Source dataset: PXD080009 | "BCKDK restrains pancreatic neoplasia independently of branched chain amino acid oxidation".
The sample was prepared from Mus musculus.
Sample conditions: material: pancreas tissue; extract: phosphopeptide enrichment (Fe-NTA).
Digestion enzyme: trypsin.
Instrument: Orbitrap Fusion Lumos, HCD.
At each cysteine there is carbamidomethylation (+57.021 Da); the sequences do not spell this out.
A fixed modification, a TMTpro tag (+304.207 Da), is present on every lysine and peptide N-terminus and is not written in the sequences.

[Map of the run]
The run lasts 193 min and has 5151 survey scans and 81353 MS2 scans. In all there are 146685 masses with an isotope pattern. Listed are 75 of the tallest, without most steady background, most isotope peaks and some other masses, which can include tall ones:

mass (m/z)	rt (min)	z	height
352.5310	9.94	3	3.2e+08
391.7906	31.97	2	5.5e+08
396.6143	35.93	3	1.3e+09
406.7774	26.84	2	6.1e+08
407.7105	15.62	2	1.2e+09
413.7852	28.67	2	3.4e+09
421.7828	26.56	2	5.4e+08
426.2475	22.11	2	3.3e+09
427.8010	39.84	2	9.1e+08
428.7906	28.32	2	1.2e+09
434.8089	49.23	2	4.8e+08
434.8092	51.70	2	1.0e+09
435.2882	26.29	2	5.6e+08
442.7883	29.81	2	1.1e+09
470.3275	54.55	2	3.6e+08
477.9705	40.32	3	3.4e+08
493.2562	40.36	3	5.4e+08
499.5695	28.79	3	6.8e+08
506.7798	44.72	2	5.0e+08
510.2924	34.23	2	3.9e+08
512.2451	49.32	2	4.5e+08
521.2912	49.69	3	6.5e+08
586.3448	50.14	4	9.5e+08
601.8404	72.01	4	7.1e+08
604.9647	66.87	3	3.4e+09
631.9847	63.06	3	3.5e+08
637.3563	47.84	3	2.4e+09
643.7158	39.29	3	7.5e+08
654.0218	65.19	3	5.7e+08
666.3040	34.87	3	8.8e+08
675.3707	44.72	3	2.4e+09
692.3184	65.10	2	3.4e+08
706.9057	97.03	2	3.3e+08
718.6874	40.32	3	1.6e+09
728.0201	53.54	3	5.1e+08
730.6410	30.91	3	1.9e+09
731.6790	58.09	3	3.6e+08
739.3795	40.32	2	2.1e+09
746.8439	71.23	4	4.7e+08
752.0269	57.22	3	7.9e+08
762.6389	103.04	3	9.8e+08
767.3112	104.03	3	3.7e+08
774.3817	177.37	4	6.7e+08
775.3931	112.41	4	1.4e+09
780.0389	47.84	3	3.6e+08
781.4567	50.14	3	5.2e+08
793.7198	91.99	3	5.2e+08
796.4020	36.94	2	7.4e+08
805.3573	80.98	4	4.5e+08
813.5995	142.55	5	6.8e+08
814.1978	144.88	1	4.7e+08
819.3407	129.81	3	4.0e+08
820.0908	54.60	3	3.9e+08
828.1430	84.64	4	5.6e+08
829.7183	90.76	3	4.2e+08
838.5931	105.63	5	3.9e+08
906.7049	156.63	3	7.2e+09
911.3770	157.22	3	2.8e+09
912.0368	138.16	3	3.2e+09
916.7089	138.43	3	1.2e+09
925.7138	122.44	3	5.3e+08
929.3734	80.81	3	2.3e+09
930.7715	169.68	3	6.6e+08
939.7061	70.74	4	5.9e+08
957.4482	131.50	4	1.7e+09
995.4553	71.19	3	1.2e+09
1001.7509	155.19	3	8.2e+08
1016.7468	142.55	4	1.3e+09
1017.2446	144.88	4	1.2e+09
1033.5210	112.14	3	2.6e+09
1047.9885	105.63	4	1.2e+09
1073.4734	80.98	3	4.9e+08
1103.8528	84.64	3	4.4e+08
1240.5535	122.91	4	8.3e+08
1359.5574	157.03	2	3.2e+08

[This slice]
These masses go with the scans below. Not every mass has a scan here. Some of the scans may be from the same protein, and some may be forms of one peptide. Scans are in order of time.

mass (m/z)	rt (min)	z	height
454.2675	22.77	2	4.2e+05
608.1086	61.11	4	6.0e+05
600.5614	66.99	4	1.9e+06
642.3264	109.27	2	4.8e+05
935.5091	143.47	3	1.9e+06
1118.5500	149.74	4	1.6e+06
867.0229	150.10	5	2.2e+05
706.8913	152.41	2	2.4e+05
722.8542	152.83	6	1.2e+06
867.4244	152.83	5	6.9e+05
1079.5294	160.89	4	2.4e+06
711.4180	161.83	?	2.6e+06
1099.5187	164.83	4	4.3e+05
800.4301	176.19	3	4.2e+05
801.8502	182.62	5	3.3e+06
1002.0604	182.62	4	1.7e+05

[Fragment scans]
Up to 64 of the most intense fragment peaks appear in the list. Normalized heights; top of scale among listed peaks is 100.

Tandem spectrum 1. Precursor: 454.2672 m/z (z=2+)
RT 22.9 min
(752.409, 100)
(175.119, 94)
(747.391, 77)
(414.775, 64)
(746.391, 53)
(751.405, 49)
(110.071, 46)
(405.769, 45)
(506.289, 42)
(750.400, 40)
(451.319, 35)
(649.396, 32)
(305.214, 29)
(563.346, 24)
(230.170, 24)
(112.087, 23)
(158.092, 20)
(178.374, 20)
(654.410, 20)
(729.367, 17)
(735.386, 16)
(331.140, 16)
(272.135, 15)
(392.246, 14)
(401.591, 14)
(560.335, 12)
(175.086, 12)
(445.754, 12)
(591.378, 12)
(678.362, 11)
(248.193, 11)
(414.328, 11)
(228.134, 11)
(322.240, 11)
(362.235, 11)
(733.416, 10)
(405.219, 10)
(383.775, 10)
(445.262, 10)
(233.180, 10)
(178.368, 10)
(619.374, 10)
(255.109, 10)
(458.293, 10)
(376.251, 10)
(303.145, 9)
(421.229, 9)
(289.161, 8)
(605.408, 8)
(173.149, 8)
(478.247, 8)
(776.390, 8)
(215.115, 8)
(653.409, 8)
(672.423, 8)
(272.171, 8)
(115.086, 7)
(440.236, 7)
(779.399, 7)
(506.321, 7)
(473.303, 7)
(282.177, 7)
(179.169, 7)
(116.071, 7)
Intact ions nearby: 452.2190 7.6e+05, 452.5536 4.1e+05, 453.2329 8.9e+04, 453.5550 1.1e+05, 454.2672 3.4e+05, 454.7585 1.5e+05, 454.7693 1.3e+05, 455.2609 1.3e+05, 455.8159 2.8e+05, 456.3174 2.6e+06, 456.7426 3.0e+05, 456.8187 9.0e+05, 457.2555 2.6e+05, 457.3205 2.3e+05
Best match: GSGLGGR (40%); or GSGIGGR (40%)
These differ only by I and L, which have the same mass.
From: MAGE family member B1 (Mageb1, Q60761), if the peptide is right
Fragment ions for the leading candidate:
mz,ion
175.119,y(1)
506.289,b(3)
305.214,tag ion
112.087,imm. R-NH3
158.092,y(1)-NH3
272.135,y(3)-NH3
445.754,p-NH3²⁺
591.378,a(4)
362.235,b(1)
733.416,b(6)
445.262,p-H2O²⁺
619.374,b(4)
289.161,y(3)
215.115,y(2)-NH3

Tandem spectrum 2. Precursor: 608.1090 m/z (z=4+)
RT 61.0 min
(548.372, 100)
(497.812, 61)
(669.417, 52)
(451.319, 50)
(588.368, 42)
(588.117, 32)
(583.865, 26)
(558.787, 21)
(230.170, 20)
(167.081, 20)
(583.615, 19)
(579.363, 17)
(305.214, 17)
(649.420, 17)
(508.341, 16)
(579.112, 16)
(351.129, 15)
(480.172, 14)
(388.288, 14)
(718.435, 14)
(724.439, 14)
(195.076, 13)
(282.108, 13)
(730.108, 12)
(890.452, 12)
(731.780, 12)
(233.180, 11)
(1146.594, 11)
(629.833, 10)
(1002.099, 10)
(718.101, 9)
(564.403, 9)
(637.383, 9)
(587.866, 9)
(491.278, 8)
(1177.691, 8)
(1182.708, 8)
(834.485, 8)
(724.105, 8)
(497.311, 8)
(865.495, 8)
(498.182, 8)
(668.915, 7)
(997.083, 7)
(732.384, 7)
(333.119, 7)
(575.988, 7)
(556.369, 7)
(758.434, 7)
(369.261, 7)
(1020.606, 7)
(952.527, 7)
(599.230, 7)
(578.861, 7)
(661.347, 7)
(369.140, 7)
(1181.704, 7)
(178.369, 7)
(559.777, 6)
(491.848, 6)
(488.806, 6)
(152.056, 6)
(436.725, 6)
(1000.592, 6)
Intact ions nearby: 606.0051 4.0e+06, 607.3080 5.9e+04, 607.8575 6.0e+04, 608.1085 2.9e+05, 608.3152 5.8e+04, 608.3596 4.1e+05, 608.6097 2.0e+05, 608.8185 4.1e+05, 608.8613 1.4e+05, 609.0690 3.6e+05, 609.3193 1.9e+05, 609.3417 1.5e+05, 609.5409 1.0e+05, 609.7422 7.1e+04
Best match: KSST(ph)PEEVKK (60%); or KSS(ph)TPEEVKK (5%)
The peaks do not settle the modification site.
From: Cofilin-1 (Cfl1, P18760), if the peptide is right
Fragment ions for the leading candidate:
mz,ion
497.812,b(4)-H3PO4²⁺
669.417,y(6)²⁺
451.319,y(1)
583.865,p-H3PO4⁴⁺+i
583.615,p-H3PO4⁴⁺
305.214,tag ion
556.369,y(4)²⁺
369.261,b(1)²⁺
491.848,y(3)²⁺

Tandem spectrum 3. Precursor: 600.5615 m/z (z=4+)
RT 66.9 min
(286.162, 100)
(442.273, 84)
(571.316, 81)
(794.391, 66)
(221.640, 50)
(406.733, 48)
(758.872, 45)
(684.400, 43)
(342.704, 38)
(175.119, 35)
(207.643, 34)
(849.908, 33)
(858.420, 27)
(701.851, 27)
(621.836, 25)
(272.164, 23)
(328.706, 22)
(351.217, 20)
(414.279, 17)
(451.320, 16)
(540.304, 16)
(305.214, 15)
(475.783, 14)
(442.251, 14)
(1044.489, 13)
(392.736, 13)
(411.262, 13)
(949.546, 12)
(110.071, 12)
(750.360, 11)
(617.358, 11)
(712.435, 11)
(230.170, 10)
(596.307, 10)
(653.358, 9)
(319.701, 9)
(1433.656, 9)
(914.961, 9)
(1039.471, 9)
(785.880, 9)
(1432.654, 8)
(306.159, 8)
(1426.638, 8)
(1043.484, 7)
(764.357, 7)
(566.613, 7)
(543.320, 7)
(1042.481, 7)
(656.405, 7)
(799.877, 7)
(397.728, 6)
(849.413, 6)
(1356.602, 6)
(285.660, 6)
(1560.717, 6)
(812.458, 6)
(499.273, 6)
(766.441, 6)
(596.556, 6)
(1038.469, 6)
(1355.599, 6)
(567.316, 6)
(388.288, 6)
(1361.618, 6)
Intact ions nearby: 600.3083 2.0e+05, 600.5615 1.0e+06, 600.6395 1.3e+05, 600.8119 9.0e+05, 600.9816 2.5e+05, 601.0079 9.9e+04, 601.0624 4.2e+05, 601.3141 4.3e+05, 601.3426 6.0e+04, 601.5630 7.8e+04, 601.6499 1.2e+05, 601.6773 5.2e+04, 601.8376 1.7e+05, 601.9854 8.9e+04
Best match: HELQANCYEEVKDR (99%)
From: Cofilin-1 (Cfl1, P18760)
Fragment ions:
mz,ion
286.162,b(2)²⁺
442.273,b(1)
571.316,b(2)
794.391,y(10)²⁺
221.640,b(1)²⁺
406.733,b(4)²⁺
758.872,y(9)²⁺
684.400,b(3)
342.704,b(3)²⁺
175.119,y(1)
849.908,y(11)-NH3²⁺
858.420,y(11)²⁺
701.851,y(8)²⁺
621.836,y(7)²⁺
414.279,a(1)
540.304,y(6)²⁺
305.214,tag ion
475.783,y(5)²⁺
442.251,b(5)²⁺
411.262,y(4)²⁺
110.071,imm. H
750.360,y(9)-NH3²⁺
596.307,p-NH3⁴⁺
1433.656,b(9)-NH3+i
914.961,y(12)²⁺
785.880,y(10)-NH3²⁺
1432.654,b(9)-NH3
543.320,a(2)
656.405,a(3)
397.728,b(4)-H2O²⁺
849.413,y(11)-H2O²⁺
1560.717,b(10)-H2O
812.458,b(4)
499.273,b(6)²⁺
596.556,p-NH3⁴⁺+i

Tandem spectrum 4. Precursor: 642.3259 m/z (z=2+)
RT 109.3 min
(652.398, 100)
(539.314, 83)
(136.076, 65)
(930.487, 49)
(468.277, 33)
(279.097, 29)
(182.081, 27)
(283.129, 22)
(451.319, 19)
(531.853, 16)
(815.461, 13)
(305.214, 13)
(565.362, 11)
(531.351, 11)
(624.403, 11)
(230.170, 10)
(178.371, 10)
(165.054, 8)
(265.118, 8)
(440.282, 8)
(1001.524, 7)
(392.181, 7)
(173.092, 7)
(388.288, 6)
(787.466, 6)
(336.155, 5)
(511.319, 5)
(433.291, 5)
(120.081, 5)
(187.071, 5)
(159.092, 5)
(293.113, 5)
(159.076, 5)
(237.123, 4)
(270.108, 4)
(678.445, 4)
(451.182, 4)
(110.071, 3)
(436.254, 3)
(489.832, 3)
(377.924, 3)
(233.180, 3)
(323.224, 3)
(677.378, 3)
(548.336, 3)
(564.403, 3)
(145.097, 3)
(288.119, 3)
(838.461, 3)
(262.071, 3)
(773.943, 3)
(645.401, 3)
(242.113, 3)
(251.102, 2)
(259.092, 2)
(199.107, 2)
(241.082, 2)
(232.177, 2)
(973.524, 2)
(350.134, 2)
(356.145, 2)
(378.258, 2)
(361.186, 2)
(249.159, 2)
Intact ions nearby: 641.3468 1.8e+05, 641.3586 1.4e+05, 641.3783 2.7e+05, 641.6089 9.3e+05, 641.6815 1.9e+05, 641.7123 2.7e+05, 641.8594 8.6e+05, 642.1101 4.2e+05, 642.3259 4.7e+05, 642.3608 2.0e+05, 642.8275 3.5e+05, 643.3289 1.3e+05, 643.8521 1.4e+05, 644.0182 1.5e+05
Best match: YALYDATY (99%)
From: Cofilin-1 (Cfl1, P18760) (or a close relative)
Fragment ions:
mz,ion
652.398,b(3)
539.314,b(2)
136.076,imm. Y
930.487,b(5)
468.277,b(1)
279.097,int. YD
182.081,y(1)
283.129,y(2)
815.461,b(4)
305.214,tag ion
624.403,a(3)
265.118,y(2)-H2O
440.282,a(1)
1001.524,b(6)
392.181,int. LYD
173.092,int. AT
787.466,a(4)
336.155,y(3)-H2O
511.319,a(2)
187.071,int. DA
159.076,int. DA-CO
270.108,int. DAT-H2O
451.182,y(4)-H2O
145.097,int. AT-CO
288.119,int. DAT
251.102,int. YD-CO
973.524,a(6)
350.134,int. YDA

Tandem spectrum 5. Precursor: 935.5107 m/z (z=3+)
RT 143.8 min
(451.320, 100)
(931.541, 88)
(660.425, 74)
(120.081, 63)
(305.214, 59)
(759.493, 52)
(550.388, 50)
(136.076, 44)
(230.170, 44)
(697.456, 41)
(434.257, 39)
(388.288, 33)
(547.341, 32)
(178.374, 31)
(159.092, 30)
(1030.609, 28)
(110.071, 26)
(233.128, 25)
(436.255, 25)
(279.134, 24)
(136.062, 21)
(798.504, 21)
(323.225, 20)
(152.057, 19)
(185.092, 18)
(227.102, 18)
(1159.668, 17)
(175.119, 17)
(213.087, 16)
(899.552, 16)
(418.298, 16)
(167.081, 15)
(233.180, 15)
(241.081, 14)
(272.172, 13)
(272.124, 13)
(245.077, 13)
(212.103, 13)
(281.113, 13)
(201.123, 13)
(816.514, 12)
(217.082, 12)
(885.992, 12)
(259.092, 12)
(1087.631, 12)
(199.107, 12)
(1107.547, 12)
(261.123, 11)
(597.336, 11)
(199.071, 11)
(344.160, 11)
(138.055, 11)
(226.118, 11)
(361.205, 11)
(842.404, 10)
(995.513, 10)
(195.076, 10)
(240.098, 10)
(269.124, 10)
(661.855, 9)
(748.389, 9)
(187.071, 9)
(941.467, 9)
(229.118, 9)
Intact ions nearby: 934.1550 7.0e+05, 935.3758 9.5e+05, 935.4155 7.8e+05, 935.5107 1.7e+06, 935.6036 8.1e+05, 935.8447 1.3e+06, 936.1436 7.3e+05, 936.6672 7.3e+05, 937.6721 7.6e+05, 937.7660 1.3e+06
Best match: EILVGDVGQTVDDPYTTFVK (99%)
From: Cofilin-1 (Cfl1, P18760)
Fragment ions:
mz,ion
451.320,y(1)
931.541,b(6)
660.425,b(3)
120.081,imm. F
305.214,tag ion
759.493,b(4)
550.388,y(2)
136.076,imm. Y
697.456,y(3)
434.257,b(1)
547.341,b(2)
1030.609,b(7)
233.128,int. PY-CO
798.504,y(4)
185.092,int. DP-CO
1159.668,y(7)
213.087,int. DP
899.552,y(5)
272.124,int. VGD
201.123,int. TV
816.514,b(5)
1087.631,b(8)
261.123,int. PY

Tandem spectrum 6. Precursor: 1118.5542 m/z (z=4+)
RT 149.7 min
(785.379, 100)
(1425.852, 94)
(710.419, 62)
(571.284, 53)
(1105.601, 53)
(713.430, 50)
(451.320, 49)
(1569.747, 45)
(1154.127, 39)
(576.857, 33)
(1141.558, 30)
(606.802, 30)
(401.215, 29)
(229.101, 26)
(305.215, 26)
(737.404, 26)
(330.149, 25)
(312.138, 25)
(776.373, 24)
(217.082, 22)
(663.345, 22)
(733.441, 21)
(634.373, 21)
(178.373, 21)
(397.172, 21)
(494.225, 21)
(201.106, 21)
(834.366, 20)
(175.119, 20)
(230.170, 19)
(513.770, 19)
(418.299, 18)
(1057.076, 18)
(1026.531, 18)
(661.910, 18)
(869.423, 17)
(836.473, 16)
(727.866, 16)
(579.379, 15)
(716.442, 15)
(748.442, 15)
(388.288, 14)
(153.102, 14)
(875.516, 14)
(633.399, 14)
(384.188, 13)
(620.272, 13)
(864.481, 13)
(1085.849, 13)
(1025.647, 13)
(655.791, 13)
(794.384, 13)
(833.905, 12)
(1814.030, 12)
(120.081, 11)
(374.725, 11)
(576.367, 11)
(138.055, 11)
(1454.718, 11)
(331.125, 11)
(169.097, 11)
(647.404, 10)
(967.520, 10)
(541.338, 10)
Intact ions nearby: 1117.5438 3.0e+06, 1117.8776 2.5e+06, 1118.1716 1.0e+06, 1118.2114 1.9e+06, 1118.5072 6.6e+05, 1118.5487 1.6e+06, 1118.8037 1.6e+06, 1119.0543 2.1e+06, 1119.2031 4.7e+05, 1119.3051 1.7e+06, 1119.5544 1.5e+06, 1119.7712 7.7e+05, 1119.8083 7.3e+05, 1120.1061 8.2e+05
Best match: RAFS(ph)YDDALEDPAPMTPPPSDMGSIPWKPVIPER (99%)
From: Putative monooxygenase p33MONOX (P33monox, Q9DBN4)
Fragment ions:
mz,ion
785.379,b(11)-H3PO4²⁺
1425.852,y(9)
710.419,y(6)
571.284,b(7)-H3PO4²⁺
1105.601,y(17)²⁺
713.430,y(9)²⁺
1569.747,b(11)-H3PO4
1154.127,y(18)²⁺
1141.558,b(7)-H3PO4
606.802,b(8)-H3PO4²⁺
401.215,y(3)
229.101,int. PM
305.215,tag ion
737.404,y(17)³⁺
330.149,int. PMT
312.138,int. PMT-H2O
663.345,b(9)-H3PO4²⁺
397.172,int. PPSD
494.225,int. PPPSD
201.106,int. PM-CO
834.366,b(11)²⁺
175.119,y(1)
513.770,b(6)-H3PO4²⁺
1057.076,y(16)²⁺
1026.531,b(6)-H3PO4
869.423,b(13)-H3PO4²⁺
727.866,b(10)-H3PO4²⁺
716.442,int. PWK
748.442,b(4)-H3PO4
384.188,y(3)-NH3
620.272,b(7)²⁺
1025.647,int. PWKPVI
655.791,b(8)²⁺
833.905,b(12)-H3PO4²⁺
1814.030,y(13)
120.081,imm. F
374.725,b(4)-H3PO4²⁺
1454.718,b(10)-H3PO4
169.097,int. PA

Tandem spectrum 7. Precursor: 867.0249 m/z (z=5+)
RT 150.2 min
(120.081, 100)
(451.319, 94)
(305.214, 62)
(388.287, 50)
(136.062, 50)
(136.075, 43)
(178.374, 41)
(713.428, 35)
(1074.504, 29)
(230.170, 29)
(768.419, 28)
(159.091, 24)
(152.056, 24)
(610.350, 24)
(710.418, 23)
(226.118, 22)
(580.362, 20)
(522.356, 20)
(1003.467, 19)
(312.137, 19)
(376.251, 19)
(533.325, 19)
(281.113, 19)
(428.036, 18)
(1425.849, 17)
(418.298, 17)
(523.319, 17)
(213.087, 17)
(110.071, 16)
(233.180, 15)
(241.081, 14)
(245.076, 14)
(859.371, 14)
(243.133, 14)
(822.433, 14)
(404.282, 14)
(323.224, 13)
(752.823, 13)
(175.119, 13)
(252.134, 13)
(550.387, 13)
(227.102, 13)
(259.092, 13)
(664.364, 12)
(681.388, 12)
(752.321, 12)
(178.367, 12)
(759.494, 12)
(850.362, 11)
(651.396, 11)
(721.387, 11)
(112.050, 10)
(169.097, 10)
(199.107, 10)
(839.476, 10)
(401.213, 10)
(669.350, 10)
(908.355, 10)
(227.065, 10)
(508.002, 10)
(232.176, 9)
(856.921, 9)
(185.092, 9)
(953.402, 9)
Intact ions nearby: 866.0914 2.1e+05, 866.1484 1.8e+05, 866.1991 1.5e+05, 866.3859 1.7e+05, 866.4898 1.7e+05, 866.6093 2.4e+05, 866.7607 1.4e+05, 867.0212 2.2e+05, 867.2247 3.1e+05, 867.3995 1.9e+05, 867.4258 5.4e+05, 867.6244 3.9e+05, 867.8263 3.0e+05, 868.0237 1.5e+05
Best match: AFSYDDALEDPAPMT(ph)PPPSDM(ox)GSIPWKPVIPER (35%); or AFSYDDALEDPAPMTPPPS(ph)DM(ox)GSIPWKPVIPER (25%); or AFSYDDALEDPAPM(ox)TPPPS(ph)DMGSIPWKPVIPER (15%); or AFSYDDALEDPAPMTPPPSDM(ox)GS(ph)IPWKPVIPER (10%)
The peaks do not settle the modification site.
From: Putative monooxygenase p33MONOX (P33monox, Q9DBN4)
Fragment ions for the leading candidate:
mz,ion
120.081,imm. F
305.214,tag ion
136.075,imm. Y
713.428,y(9)²⁺
1074.504,b(7)
159.091,imm. W
610.350,b(3)
710.418,y(6)
1003.467,b(6)
376.251,b(1)
1425.849,y(9)
523.319,b(2)
175.119,y(1)
401.213,y(3)

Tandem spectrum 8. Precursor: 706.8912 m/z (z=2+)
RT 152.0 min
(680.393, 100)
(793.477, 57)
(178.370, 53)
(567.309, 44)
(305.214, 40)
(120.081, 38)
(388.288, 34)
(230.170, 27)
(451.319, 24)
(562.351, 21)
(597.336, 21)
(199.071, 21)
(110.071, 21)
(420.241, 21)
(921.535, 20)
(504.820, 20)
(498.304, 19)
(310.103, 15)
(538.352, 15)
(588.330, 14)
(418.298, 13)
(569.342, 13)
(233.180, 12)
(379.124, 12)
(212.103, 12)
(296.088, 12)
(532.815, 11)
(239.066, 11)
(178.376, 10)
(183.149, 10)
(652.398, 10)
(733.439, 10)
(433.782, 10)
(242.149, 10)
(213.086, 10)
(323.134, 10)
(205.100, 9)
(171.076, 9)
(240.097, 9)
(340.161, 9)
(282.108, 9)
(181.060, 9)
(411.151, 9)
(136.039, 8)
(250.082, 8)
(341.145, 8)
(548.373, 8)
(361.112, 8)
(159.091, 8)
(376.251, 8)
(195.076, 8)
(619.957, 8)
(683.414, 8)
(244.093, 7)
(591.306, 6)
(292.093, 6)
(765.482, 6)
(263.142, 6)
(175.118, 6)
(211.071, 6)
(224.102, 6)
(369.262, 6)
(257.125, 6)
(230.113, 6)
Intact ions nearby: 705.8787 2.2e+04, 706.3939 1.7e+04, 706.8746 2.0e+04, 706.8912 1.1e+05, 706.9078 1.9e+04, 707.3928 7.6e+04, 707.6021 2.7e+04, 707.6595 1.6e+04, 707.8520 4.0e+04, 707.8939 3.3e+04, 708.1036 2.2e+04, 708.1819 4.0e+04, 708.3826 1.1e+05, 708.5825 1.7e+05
Best match: unassigned

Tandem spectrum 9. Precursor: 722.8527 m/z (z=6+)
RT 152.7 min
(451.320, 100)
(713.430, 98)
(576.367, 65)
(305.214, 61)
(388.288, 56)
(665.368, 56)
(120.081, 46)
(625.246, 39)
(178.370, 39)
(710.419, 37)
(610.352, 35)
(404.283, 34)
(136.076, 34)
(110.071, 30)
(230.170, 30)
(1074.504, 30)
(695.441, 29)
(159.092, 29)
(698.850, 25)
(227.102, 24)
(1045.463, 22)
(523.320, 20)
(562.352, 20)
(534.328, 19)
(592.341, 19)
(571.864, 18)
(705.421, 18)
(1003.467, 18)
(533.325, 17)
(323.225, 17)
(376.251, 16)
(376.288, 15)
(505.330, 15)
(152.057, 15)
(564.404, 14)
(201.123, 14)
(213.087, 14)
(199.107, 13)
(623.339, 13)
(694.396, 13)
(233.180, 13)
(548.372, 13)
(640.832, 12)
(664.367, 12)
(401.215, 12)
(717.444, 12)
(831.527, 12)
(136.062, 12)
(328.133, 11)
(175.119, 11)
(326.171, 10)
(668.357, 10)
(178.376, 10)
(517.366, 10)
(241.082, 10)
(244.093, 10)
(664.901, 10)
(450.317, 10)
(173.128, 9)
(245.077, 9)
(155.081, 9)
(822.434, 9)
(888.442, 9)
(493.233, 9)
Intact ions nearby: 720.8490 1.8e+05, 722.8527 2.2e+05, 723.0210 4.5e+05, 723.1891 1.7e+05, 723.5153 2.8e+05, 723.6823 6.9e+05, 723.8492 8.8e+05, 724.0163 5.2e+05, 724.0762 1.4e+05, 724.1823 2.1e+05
Best match: AFSYDDALEDPAPMT(ph)PPPSDM(ox)GSIPWKPVIPER isolated at M+1 (20%); or AFSYDDALEDPAPM(ox)T(ph)PPPSDMGSIPWKPVIPER isolated at M+1 (15%); or AFSYDDALEDPAPM(ox)TPPPS(ph)DMGSIPWKPVIPER isolated at M+1 (10%); or AFSYDDALEDPAPMT(ph)PPP(ox)SDMGSIPWKPVIPER isolated at M+1 (10%)
The peaks do not settle the modification site.
From: Putative monooxygenase p33MONOX (P33monox, Q9DBN4), if the peptide is right
Fragment ions for the leading candidate:
mz,ion
713.430,y(9)²⁺
305.214,tag ion
120.081,imm. F
710.419,y(6)
610.352,b(3)
136.076,imm. Y
1074.504,b(7)
159.092,imm. W
523.320,b(2)
592.341,b(3)-H2O
571.864,y(7)²⁺
1003.467,b(6)
376.251,b(1)
401.215,y(3)
175.119,y(1)
664.901,y(8)²⁺
888.442,b(5)

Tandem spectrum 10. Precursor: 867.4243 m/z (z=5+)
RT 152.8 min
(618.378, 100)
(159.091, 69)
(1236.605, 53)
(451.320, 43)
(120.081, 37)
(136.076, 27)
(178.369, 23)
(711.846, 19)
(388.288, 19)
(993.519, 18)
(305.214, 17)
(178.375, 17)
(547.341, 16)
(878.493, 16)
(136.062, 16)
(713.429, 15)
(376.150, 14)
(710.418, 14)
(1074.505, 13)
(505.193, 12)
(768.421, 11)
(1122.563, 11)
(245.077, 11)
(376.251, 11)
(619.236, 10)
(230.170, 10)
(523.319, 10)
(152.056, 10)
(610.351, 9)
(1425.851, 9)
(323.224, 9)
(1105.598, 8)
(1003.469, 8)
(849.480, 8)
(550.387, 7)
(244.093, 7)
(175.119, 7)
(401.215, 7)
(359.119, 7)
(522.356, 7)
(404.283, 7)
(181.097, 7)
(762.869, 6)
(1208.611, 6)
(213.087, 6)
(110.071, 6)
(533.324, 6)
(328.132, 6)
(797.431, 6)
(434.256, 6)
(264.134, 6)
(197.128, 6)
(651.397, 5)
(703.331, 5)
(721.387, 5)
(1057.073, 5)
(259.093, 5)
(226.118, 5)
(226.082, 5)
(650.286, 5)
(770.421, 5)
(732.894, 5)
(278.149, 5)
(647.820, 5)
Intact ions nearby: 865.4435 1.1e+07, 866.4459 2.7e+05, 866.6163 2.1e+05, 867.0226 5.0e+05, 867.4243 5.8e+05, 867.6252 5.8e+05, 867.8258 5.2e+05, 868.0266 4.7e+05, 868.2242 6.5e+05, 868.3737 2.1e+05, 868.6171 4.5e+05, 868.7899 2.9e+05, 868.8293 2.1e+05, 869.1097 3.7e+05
Best match: AFSYDDALEDPAPM(ox)T(ph)PPPSDMGSIPWKPVIPER isolated at M+2 (30%); or AFSYDDALEDP(ox)APMT(ph)PPPSDMGSIPWKPVIPER isolated at M+2 (20%); or AFSYDDALEDPAP(ox)MT(ph)PPPSDMGSIPWKPVIPER isolated at M+2 (20%); or AFSYDDALEDPAPMT(ph)P(ox)PPSDMGSIPWKPVIPER isolated at M+2 (20%)
The peaks do not settle the modification site.
From: Putative monooxygenase p33MONOX (P33monox, Q9DBN4)
Fragment ions for the leading candidate:
mz,ion
159.091,imm. W
120.081,imm. F
136.076,imm. Y
305.214,tag ion
713.429,y(9)²⁺
710.418,y(6)
1074.505,b(7)
376.251,b(1)
523.319,b(2)
610.351,b(3)
1425.851,y(9)
1105.598,y(17)²⁺
1003.469,b(6)
175.119,y(1)
401.215,y(3)
1057.073,y(16)²⁺

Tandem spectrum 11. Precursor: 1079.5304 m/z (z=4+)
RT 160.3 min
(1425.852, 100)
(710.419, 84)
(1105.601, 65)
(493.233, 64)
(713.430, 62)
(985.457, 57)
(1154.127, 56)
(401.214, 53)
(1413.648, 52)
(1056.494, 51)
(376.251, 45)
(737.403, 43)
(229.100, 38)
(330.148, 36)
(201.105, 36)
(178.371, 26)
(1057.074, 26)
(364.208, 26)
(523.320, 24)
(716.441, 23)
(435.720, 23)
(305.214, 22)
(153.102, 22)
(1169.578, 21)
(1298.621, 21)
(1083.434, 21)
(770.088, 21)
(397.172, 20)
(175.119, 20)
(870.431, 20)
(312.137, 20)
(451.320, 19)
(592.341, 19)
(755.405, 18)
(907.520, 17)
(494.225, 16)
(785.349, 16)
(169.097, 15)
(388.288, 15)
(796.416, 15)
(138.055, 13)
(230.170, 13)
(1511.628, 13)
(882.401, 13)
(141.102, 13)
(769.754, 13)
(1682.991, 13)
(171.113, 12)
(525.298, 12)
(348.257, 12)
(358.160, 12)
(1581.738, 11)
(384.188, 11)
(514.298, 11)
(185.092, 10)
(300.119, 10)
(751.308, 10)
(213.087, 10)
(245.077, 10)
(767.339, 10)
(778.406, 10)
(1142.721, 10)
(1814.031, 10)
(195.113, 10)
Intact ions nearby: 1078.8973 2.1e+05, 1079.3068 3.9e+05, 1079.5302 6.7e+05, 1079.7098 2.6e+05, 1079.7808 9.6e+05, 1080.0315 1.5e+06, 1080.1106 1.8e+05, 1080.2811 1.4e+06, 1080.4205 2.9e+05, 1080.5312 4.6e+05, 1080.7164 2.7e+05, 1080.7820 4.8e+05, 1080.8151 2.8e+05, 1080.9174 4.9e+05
Compared with scan 6, the neutral mass is about 156.10 Da lighter. The peaks in common include scan 6's y(6), y(9), y(9)²⁺, y(13), y(16)²⁺, y(17)²⁺, y(17)³⁺ and y(18)²⁺.
Best match: AFS(ph)YDDALEDPAPMTPPPSDMGSIPWKPVIPER (99%)
From: Putative monooxygenase p33MONOX (P33monox, Q9DBN4)
Fragment ions:
mz,ion
1425.852,y(9)
710.419,y(6)
1105.601,y(17)²⁺
713.430,y(9)²⁺
985.457,b(6)-H3PO4
1154.127,y(18)²⁺
401.214,y(3)
1413.648,b(10)-H3PO4
1056.494,b(7)-H3PO4
376.251,b(1)
737.403,y(17)³⁺
229.100,int. PM
330.148,int. PMT
201.105,int. PM-CO
1057.074,y(16)²⁺
523.320,b(2)
716.441,int. PWK
305.214,tag ion
1169.578,b(8)-H3PO4
1298.621,b(9)-H3PO4
1083.434,b(6)
770.088,y(18)³⁺+i
397.172,int. PPSD
175.119,y(1)
870.431,b(5)-H3PO4
312.137,int. PMT-H2O
592.341,b(3)-H3PO4
755.405,b(4)-H3PO4
907.520,y(13)²⁺
494.225,int. PPPSD
169.097,int. PA
1511.628,b(10)
141.102,int. PA-CO
769.754,y(18)³⁺
1682.991,y(12)
348.257,a(1)
358.160,int. LED
1581.738,b(12)-H3PO4
384.188,y(3)-NH3
514.298,y(4)
185.092,int. PS
300.119,int. PSD
213.087,int. DP
245.077,int. ED
1142.721,y(7)
1814.031,y(13)
195.113,int. PP

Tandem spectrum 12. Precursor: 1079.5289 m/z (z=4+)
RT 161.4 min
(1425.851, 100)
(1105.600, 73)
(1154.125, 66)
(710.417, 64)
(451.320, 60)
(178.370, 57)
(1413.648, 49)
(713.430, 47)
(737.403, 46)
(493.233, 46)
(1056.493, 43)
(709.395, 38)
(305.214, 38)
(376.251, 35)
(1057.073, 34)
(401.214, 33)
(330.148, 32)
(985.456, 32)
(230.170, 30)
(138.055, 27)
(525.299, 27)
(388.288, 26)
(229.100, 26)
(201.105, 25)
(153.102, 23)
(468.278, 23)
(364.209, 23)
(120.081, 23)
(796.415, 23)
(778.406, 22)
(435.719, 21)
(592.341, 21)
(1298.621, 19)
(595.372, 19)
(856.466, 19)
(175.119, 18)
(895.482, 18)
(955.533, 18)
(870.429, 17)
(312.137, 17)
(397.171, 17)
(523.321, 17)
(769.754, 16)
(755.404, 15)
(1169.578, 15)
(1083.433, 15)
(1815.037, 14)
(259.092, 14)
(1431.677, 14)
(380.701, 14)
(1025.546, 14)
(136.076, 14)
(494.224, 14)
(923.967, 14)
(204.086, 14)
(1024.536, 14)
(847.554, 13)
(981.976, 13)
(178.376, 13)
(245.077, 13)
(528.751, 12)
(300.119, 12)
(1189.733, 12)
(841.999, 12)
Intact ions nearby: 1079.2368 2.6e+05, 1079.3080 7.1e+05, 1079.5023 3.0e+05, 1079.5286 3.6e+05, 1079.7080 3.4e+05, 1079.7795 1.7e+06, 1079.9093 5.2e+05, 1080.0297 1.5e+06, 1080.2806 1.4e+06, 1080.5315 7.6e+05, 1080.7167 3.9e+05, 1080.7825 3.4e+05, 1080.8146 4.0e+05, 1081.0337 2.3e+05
Same precursor as scan 11. Shared peaks include that scan's y(6), y(9), y(9)²⁺, y(16)²⁺, y(17)²⁺, y(17)³⁺, y(18)²⁺ and y(18)³⁺.
Best match: AFS(ph)YDDALEDPAPMTPPPSDMGSIPWKPVIPER (99%)
From: Putative monooxygenase p33MONOX (P33monox, Q9DBN4)
Fragment ions:
mz,ion
1425.851,y(9)
1105.600,y(17)²⁺
1154.125,y(18)²⁺
710.417,y(6)
1413.648,b(10)-H3PO4
713.430,y(9)²⁺
737.403,y(17)³⁺
1056.493,b(7)-H3PO4
305.214,tag ion
376.251,b(1)
1057.073,y(16)²⁺
401.214,y(3)
330.148,int. PMT
985.456,b(6)-H3PO4
229.100,int. PM
201.105,int. PM-CO
120.081,imm. F
592.341,b(3)-H3PO4
1298.621,b(9)-H3PO4
175.119,y(1)
870.429,b(5)-H3PO4
312.137,int. PMT-H2O
397.171,int. PPSD
523.321,b(2)
769.754,y(18)³⁺
755.404,b(4)-H3PO4
1169.578,b(8)-H3PO4
1083.433,b(6)
136.076,imm. Y
494.224,int. PPPSD
245.077,int. ED
300.119,int. PSD
841.999,y(12)²⁺

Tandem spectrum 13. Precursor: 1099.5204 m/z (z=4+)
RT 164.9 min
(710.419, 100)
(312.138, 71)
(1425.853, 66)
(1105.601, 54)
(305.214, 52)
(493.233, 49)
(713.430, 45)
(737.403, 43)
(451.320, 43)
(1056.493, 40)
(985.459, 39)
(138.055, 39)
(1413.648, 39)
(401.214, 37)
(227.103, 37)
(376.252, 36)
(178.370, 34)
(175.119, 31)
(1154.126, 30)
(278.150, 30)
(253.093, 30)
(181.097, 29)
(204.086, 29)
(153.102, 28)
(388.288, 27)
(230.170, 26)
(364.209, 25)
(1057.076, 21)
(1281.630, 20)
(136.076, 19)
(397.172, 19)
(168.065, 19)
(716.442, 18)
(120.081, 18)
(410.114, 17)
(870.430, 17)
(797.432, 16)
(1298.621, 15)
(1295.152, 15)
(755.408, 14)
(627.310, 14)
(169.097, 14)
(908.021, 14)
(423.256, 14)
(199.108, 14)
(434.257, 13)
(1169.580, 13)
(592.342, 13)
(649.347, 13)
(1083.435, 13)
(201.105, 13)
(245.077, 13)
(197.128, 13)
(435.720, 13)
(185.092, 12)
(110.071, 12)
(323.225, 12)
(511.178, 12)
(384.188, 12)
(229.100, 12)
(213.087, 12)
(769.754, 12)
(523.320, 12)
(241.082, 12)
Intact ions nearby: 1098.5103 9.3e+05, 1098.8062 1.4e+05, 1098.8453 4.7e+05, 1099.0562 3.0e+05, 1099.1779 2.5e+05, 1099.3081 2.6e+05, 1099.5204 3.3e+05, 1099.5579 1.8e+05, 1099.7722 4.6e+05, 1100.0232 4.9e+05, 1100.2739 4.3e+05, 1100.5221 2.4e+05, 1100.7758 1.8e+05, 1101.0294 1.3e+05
Compared with scan 11, the neutral mass is about 79.96 Da heavier. Recurring here: that scan's y(6), y(9), y(9)²⁺, y(16)²⁺, y(17)²⁺, y(17)³⁺, y(18)²⁺ and y(18)³⁺.
Best match: AFS(ph)YDDALEDPAPMT(ph)PPPSDMGSIPWKPVIPER (99%)
From: Putative monooxygenase p33MONOX (P33monox, Q9DBN4)
Fragment ions:
mz,ion
710.419,y(6)
1425.853,y(9)
1105.601,y(17)²⁺
305.214,tag ion
713.430,y(9)²⁺
737.403,y(17)³⁺
1056.493,b(7)-H3PO4
985.459,b(6)-H3PO4
1413.648,b(10)-H3PO4
401.214,y(3)
227.103,int. PE
376.252,b(1)
175.119,y(1)
1154.126,y(18)²⁺
1057.076,y(16)²⁺
136.076,imm. Y
397.172,int. PPSD
716.442,int. PWK
120.081,imm. F
410.114,int. PMT(ph)
870.430,b(5)-H3PO4
1298.621,b(9)-H3PO4
755.408,b(4)-H3PO4
169.097,int. PA
199.108,int. PE-CO
1169.580,b(8)-H3PO4
592.342,b(3)-H3PO4
1083.435,b(6)
201.105,int. PM-CO
245.077,int. ED
197.128,int. PV
185.092,int. PS
384.188,y(3)-NH3
229.100,int. PM
213.087,int. DP
769.754,y(18)³⁺
523.320,b(2)

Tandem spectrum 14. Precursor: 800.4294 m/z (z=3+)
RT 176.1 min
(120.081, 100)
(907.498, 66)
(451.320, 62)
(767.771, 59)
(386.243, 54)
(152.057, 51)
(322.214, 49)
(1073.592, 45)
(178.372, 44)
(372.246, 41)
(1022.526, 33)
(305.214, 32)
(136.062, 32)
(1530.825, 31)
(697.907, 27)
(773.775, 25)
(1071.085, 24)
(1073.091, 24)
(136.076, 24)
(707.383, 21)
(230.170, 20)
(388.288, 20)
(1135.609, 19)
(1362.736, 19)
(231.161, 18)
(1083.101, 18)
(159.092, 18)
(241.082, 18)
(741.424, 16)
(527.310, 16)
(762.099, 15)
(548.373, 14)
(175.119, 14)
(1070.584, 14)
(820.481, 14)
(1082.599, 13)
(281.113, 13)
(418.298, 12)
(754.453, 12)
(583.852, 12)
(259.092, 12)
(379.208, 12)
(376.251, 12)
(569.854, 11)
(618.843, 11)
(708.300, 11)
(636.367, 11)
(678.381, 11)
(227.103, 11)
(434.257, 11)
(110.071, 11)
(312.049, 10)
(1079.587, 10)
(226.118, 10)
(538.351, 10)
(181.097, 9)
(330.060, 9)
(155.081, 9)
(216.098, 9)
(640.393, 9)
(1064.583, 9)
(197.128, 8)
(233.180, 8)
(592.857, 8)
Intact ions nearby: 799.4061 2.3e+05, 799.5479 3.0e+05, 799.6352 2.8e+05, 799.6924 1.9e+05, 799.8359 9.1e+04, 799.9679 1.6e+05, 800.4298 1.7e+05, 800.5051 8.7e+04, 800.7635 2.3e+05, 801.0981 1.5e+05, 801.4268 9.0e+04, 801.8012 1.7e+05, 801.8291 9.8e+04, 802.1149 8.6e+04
Best match: RLS(ph)QPAGGLLDSITNIFGR (99%)
From: Autophagy-related protein 16-1 (Atg16l1, Q8C0J2)
Fragment ions:
mz,ion
120.081,imm. F
907.498,y(8)
767.771,p-H3PO4³⁺
386.243,b(4)-H3PO4²⁺
322.214,b(3)-H3PO4²⁺
1022.526,y(9)
305.214,tag ion
1530.825,y(15)
697.907,b(11)-H3PO4²⁺
707.383,y(6)
1135.609,y(10)
1362.736,y(13)
231.161,b(1)²⁺
741.424,b(12)-H3PO4²⁺
527.310,b(8)-H3PO4²⁺
175.119,y(1)
583.852,b(9)-H3PO4²⁺
379.208,y(3)
226.118,int. QP
216.098,int. TN
640.393,b(10)-H3PO4²⁺

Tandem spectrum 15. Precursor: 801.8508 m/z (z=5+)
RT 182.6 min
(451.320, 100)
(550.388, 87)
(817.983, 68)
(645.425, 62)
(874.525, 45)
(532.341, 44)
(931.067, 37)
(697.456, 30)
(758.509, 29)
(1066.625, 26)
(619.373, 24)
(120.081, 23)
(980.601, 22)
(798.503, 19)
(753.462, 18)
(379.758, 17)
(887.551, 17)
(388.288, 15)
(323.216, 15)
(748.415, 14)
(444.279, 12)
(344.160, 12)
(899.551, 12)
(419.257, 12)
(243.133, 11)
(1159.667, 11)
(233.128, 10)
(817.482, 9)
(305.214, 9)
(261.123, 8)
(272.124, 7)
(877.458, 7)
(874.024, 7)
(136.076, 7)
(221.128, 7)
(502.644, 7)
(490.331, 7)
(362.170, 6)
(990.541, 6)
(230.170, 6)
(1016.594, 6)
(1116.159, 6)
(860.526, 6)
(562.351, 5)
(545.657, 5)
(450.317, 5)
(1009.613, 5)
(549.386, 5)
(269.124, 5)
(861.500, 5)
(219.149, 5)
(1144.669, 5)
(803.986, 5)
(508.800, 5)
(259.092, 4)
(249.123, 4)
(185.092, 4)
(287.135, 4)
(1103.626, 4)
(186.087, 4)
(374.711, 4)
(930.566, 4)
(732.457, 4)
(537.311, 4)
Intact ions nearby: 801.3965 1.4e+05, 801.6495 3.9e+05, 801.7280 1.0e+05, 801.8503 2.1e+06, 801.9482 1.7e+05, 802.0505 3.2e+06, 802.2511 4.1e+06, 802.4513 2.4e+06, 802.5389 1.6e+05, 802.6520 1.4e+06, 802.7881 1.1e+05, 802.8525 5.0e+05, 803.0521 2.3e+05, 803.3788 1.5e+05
Against scan 5, the neutral mass is about 1200.71 Da heavier. Shared peaks include scan 5's y(1), y(2), y(3), y(4), y(5) and y(7).
Best match: NIILEEGKEILVGDVGQTVDDPYTTFVK (99%)
From: Cofilin-1 (Cfl1, P18760)
Fragment ions:
mz,ion
451.320,y(1)
550.388,y(2)
817.983,b(9)²⁺
645.425,b(3)
874.525,b(10)²⁺
532.341,b(2)
931.067,b(11)²⁺
697.456,y(3)
758.509,b(4)
1066.625,b(14)²⁺
619.373,int. EGK
120.081,imm. F
980.601,b(12)²⁺
798.503,y(4)
753.462,b(8)²⁺
887.551,b(5)
748.415,int. EEGK
344.160,int. PYT-H2O
899.551,y(5)
419.257,b(1)
243.133,int. LE
1159.667,y(7)
233.128,int. PY-CO
305.214,tag ion
261.123,int. PY
272.124,int. VGD
136.076,imm. Y
221.128,int. TF-CO
490.331,int. GK
362.170,int. PYT
1016.594,b(6)
1116.159,b(15)²⁺
562.351,int. KE
269.124,int. GQT-H2O
1144.669,b(16)²⁺
259.092,int. EE
249.123,int. TF
287.135,int. GQT
186.087,int. GQ
732.457,int. GKEI

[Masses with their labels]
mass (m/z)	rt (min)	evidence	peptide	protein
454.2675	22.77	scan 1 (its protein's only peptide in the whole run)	GSGLGGR (only a guess)	Mageb1, if the peptide is right (rests on one peptide)
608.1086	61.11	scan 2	KSST(ph)PEEVKK (uncertain)	Cfl1, if the peptide is right
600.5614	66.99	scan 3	HELQANCYEEVKDR	Cfl1
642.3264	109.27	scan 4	YALYDATY	Cfl1 (or a close relative)
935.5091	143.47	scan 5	EILVGDVGQTVDDPYTTFVK	Cfl1
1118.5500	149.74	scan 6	RAFS(ph)YDDALEDPAPMTPPPSDMGSIPWKPVIPER	P33monox
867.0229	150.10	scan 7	AFSYDDALEDPAPMT(ph)PPPSDM(ox)GSIPWKPVIPER (site uncertain)	P33monox
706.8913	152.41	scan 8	not assigned	-
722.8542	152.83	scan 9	AFSYDDALEDPAPMT(ph)PPPSDM(ox)GSIPWKPVIPER isolated at M+1 (only a guess)	P33monox, if the peptide is right
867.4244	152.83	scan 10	AFSYDDALEDPAPM(ox)T(ph)PPPSDMGSIPWKPVIPER isolated at M+2 (site uncertain)	P33monox
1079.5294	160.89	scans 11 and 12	AFS(ph)YDDALEDPAPMTPPPSDMGSIPWKPVIPER	P33monox
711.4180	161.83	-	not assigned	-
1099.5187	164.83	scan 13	AFS(ph)YDDALEDPAPMT(ph)PPPSDMGSIPWKPVIPER	P33monox
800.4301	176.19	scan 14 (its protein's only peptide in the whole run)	RLS(ph)QPAGGLLDSITNIFGR	Atg16l1 (rests on one peptide)
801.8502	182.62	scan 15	NIILEEGKEILVGDVGQTVDDPYTTFVK	Cfl1
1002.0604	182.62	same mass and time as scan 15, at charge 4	NIILEEGKEILVGDVGQTVDDPYTTFVK	Cfl1

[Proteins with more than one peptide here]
- Scans 3, 4, 5 and 15: 4 peptides of Cofilin-1 (Cfl1, P18760). These scans cover residues 46-73, 82-89 and 133-146 of its 166 residues. 1 of the peptides could also come from a close relative. Scan 2 may belong here too.
- Scans 6, 7, 10, 11, 12 and 13: 2 peptides of Putative monooxygenase p33MONOX (P33monox, Q9DBN4). These scans cover residues 29-62 of its 303 residues. Scan 9 may belong here too.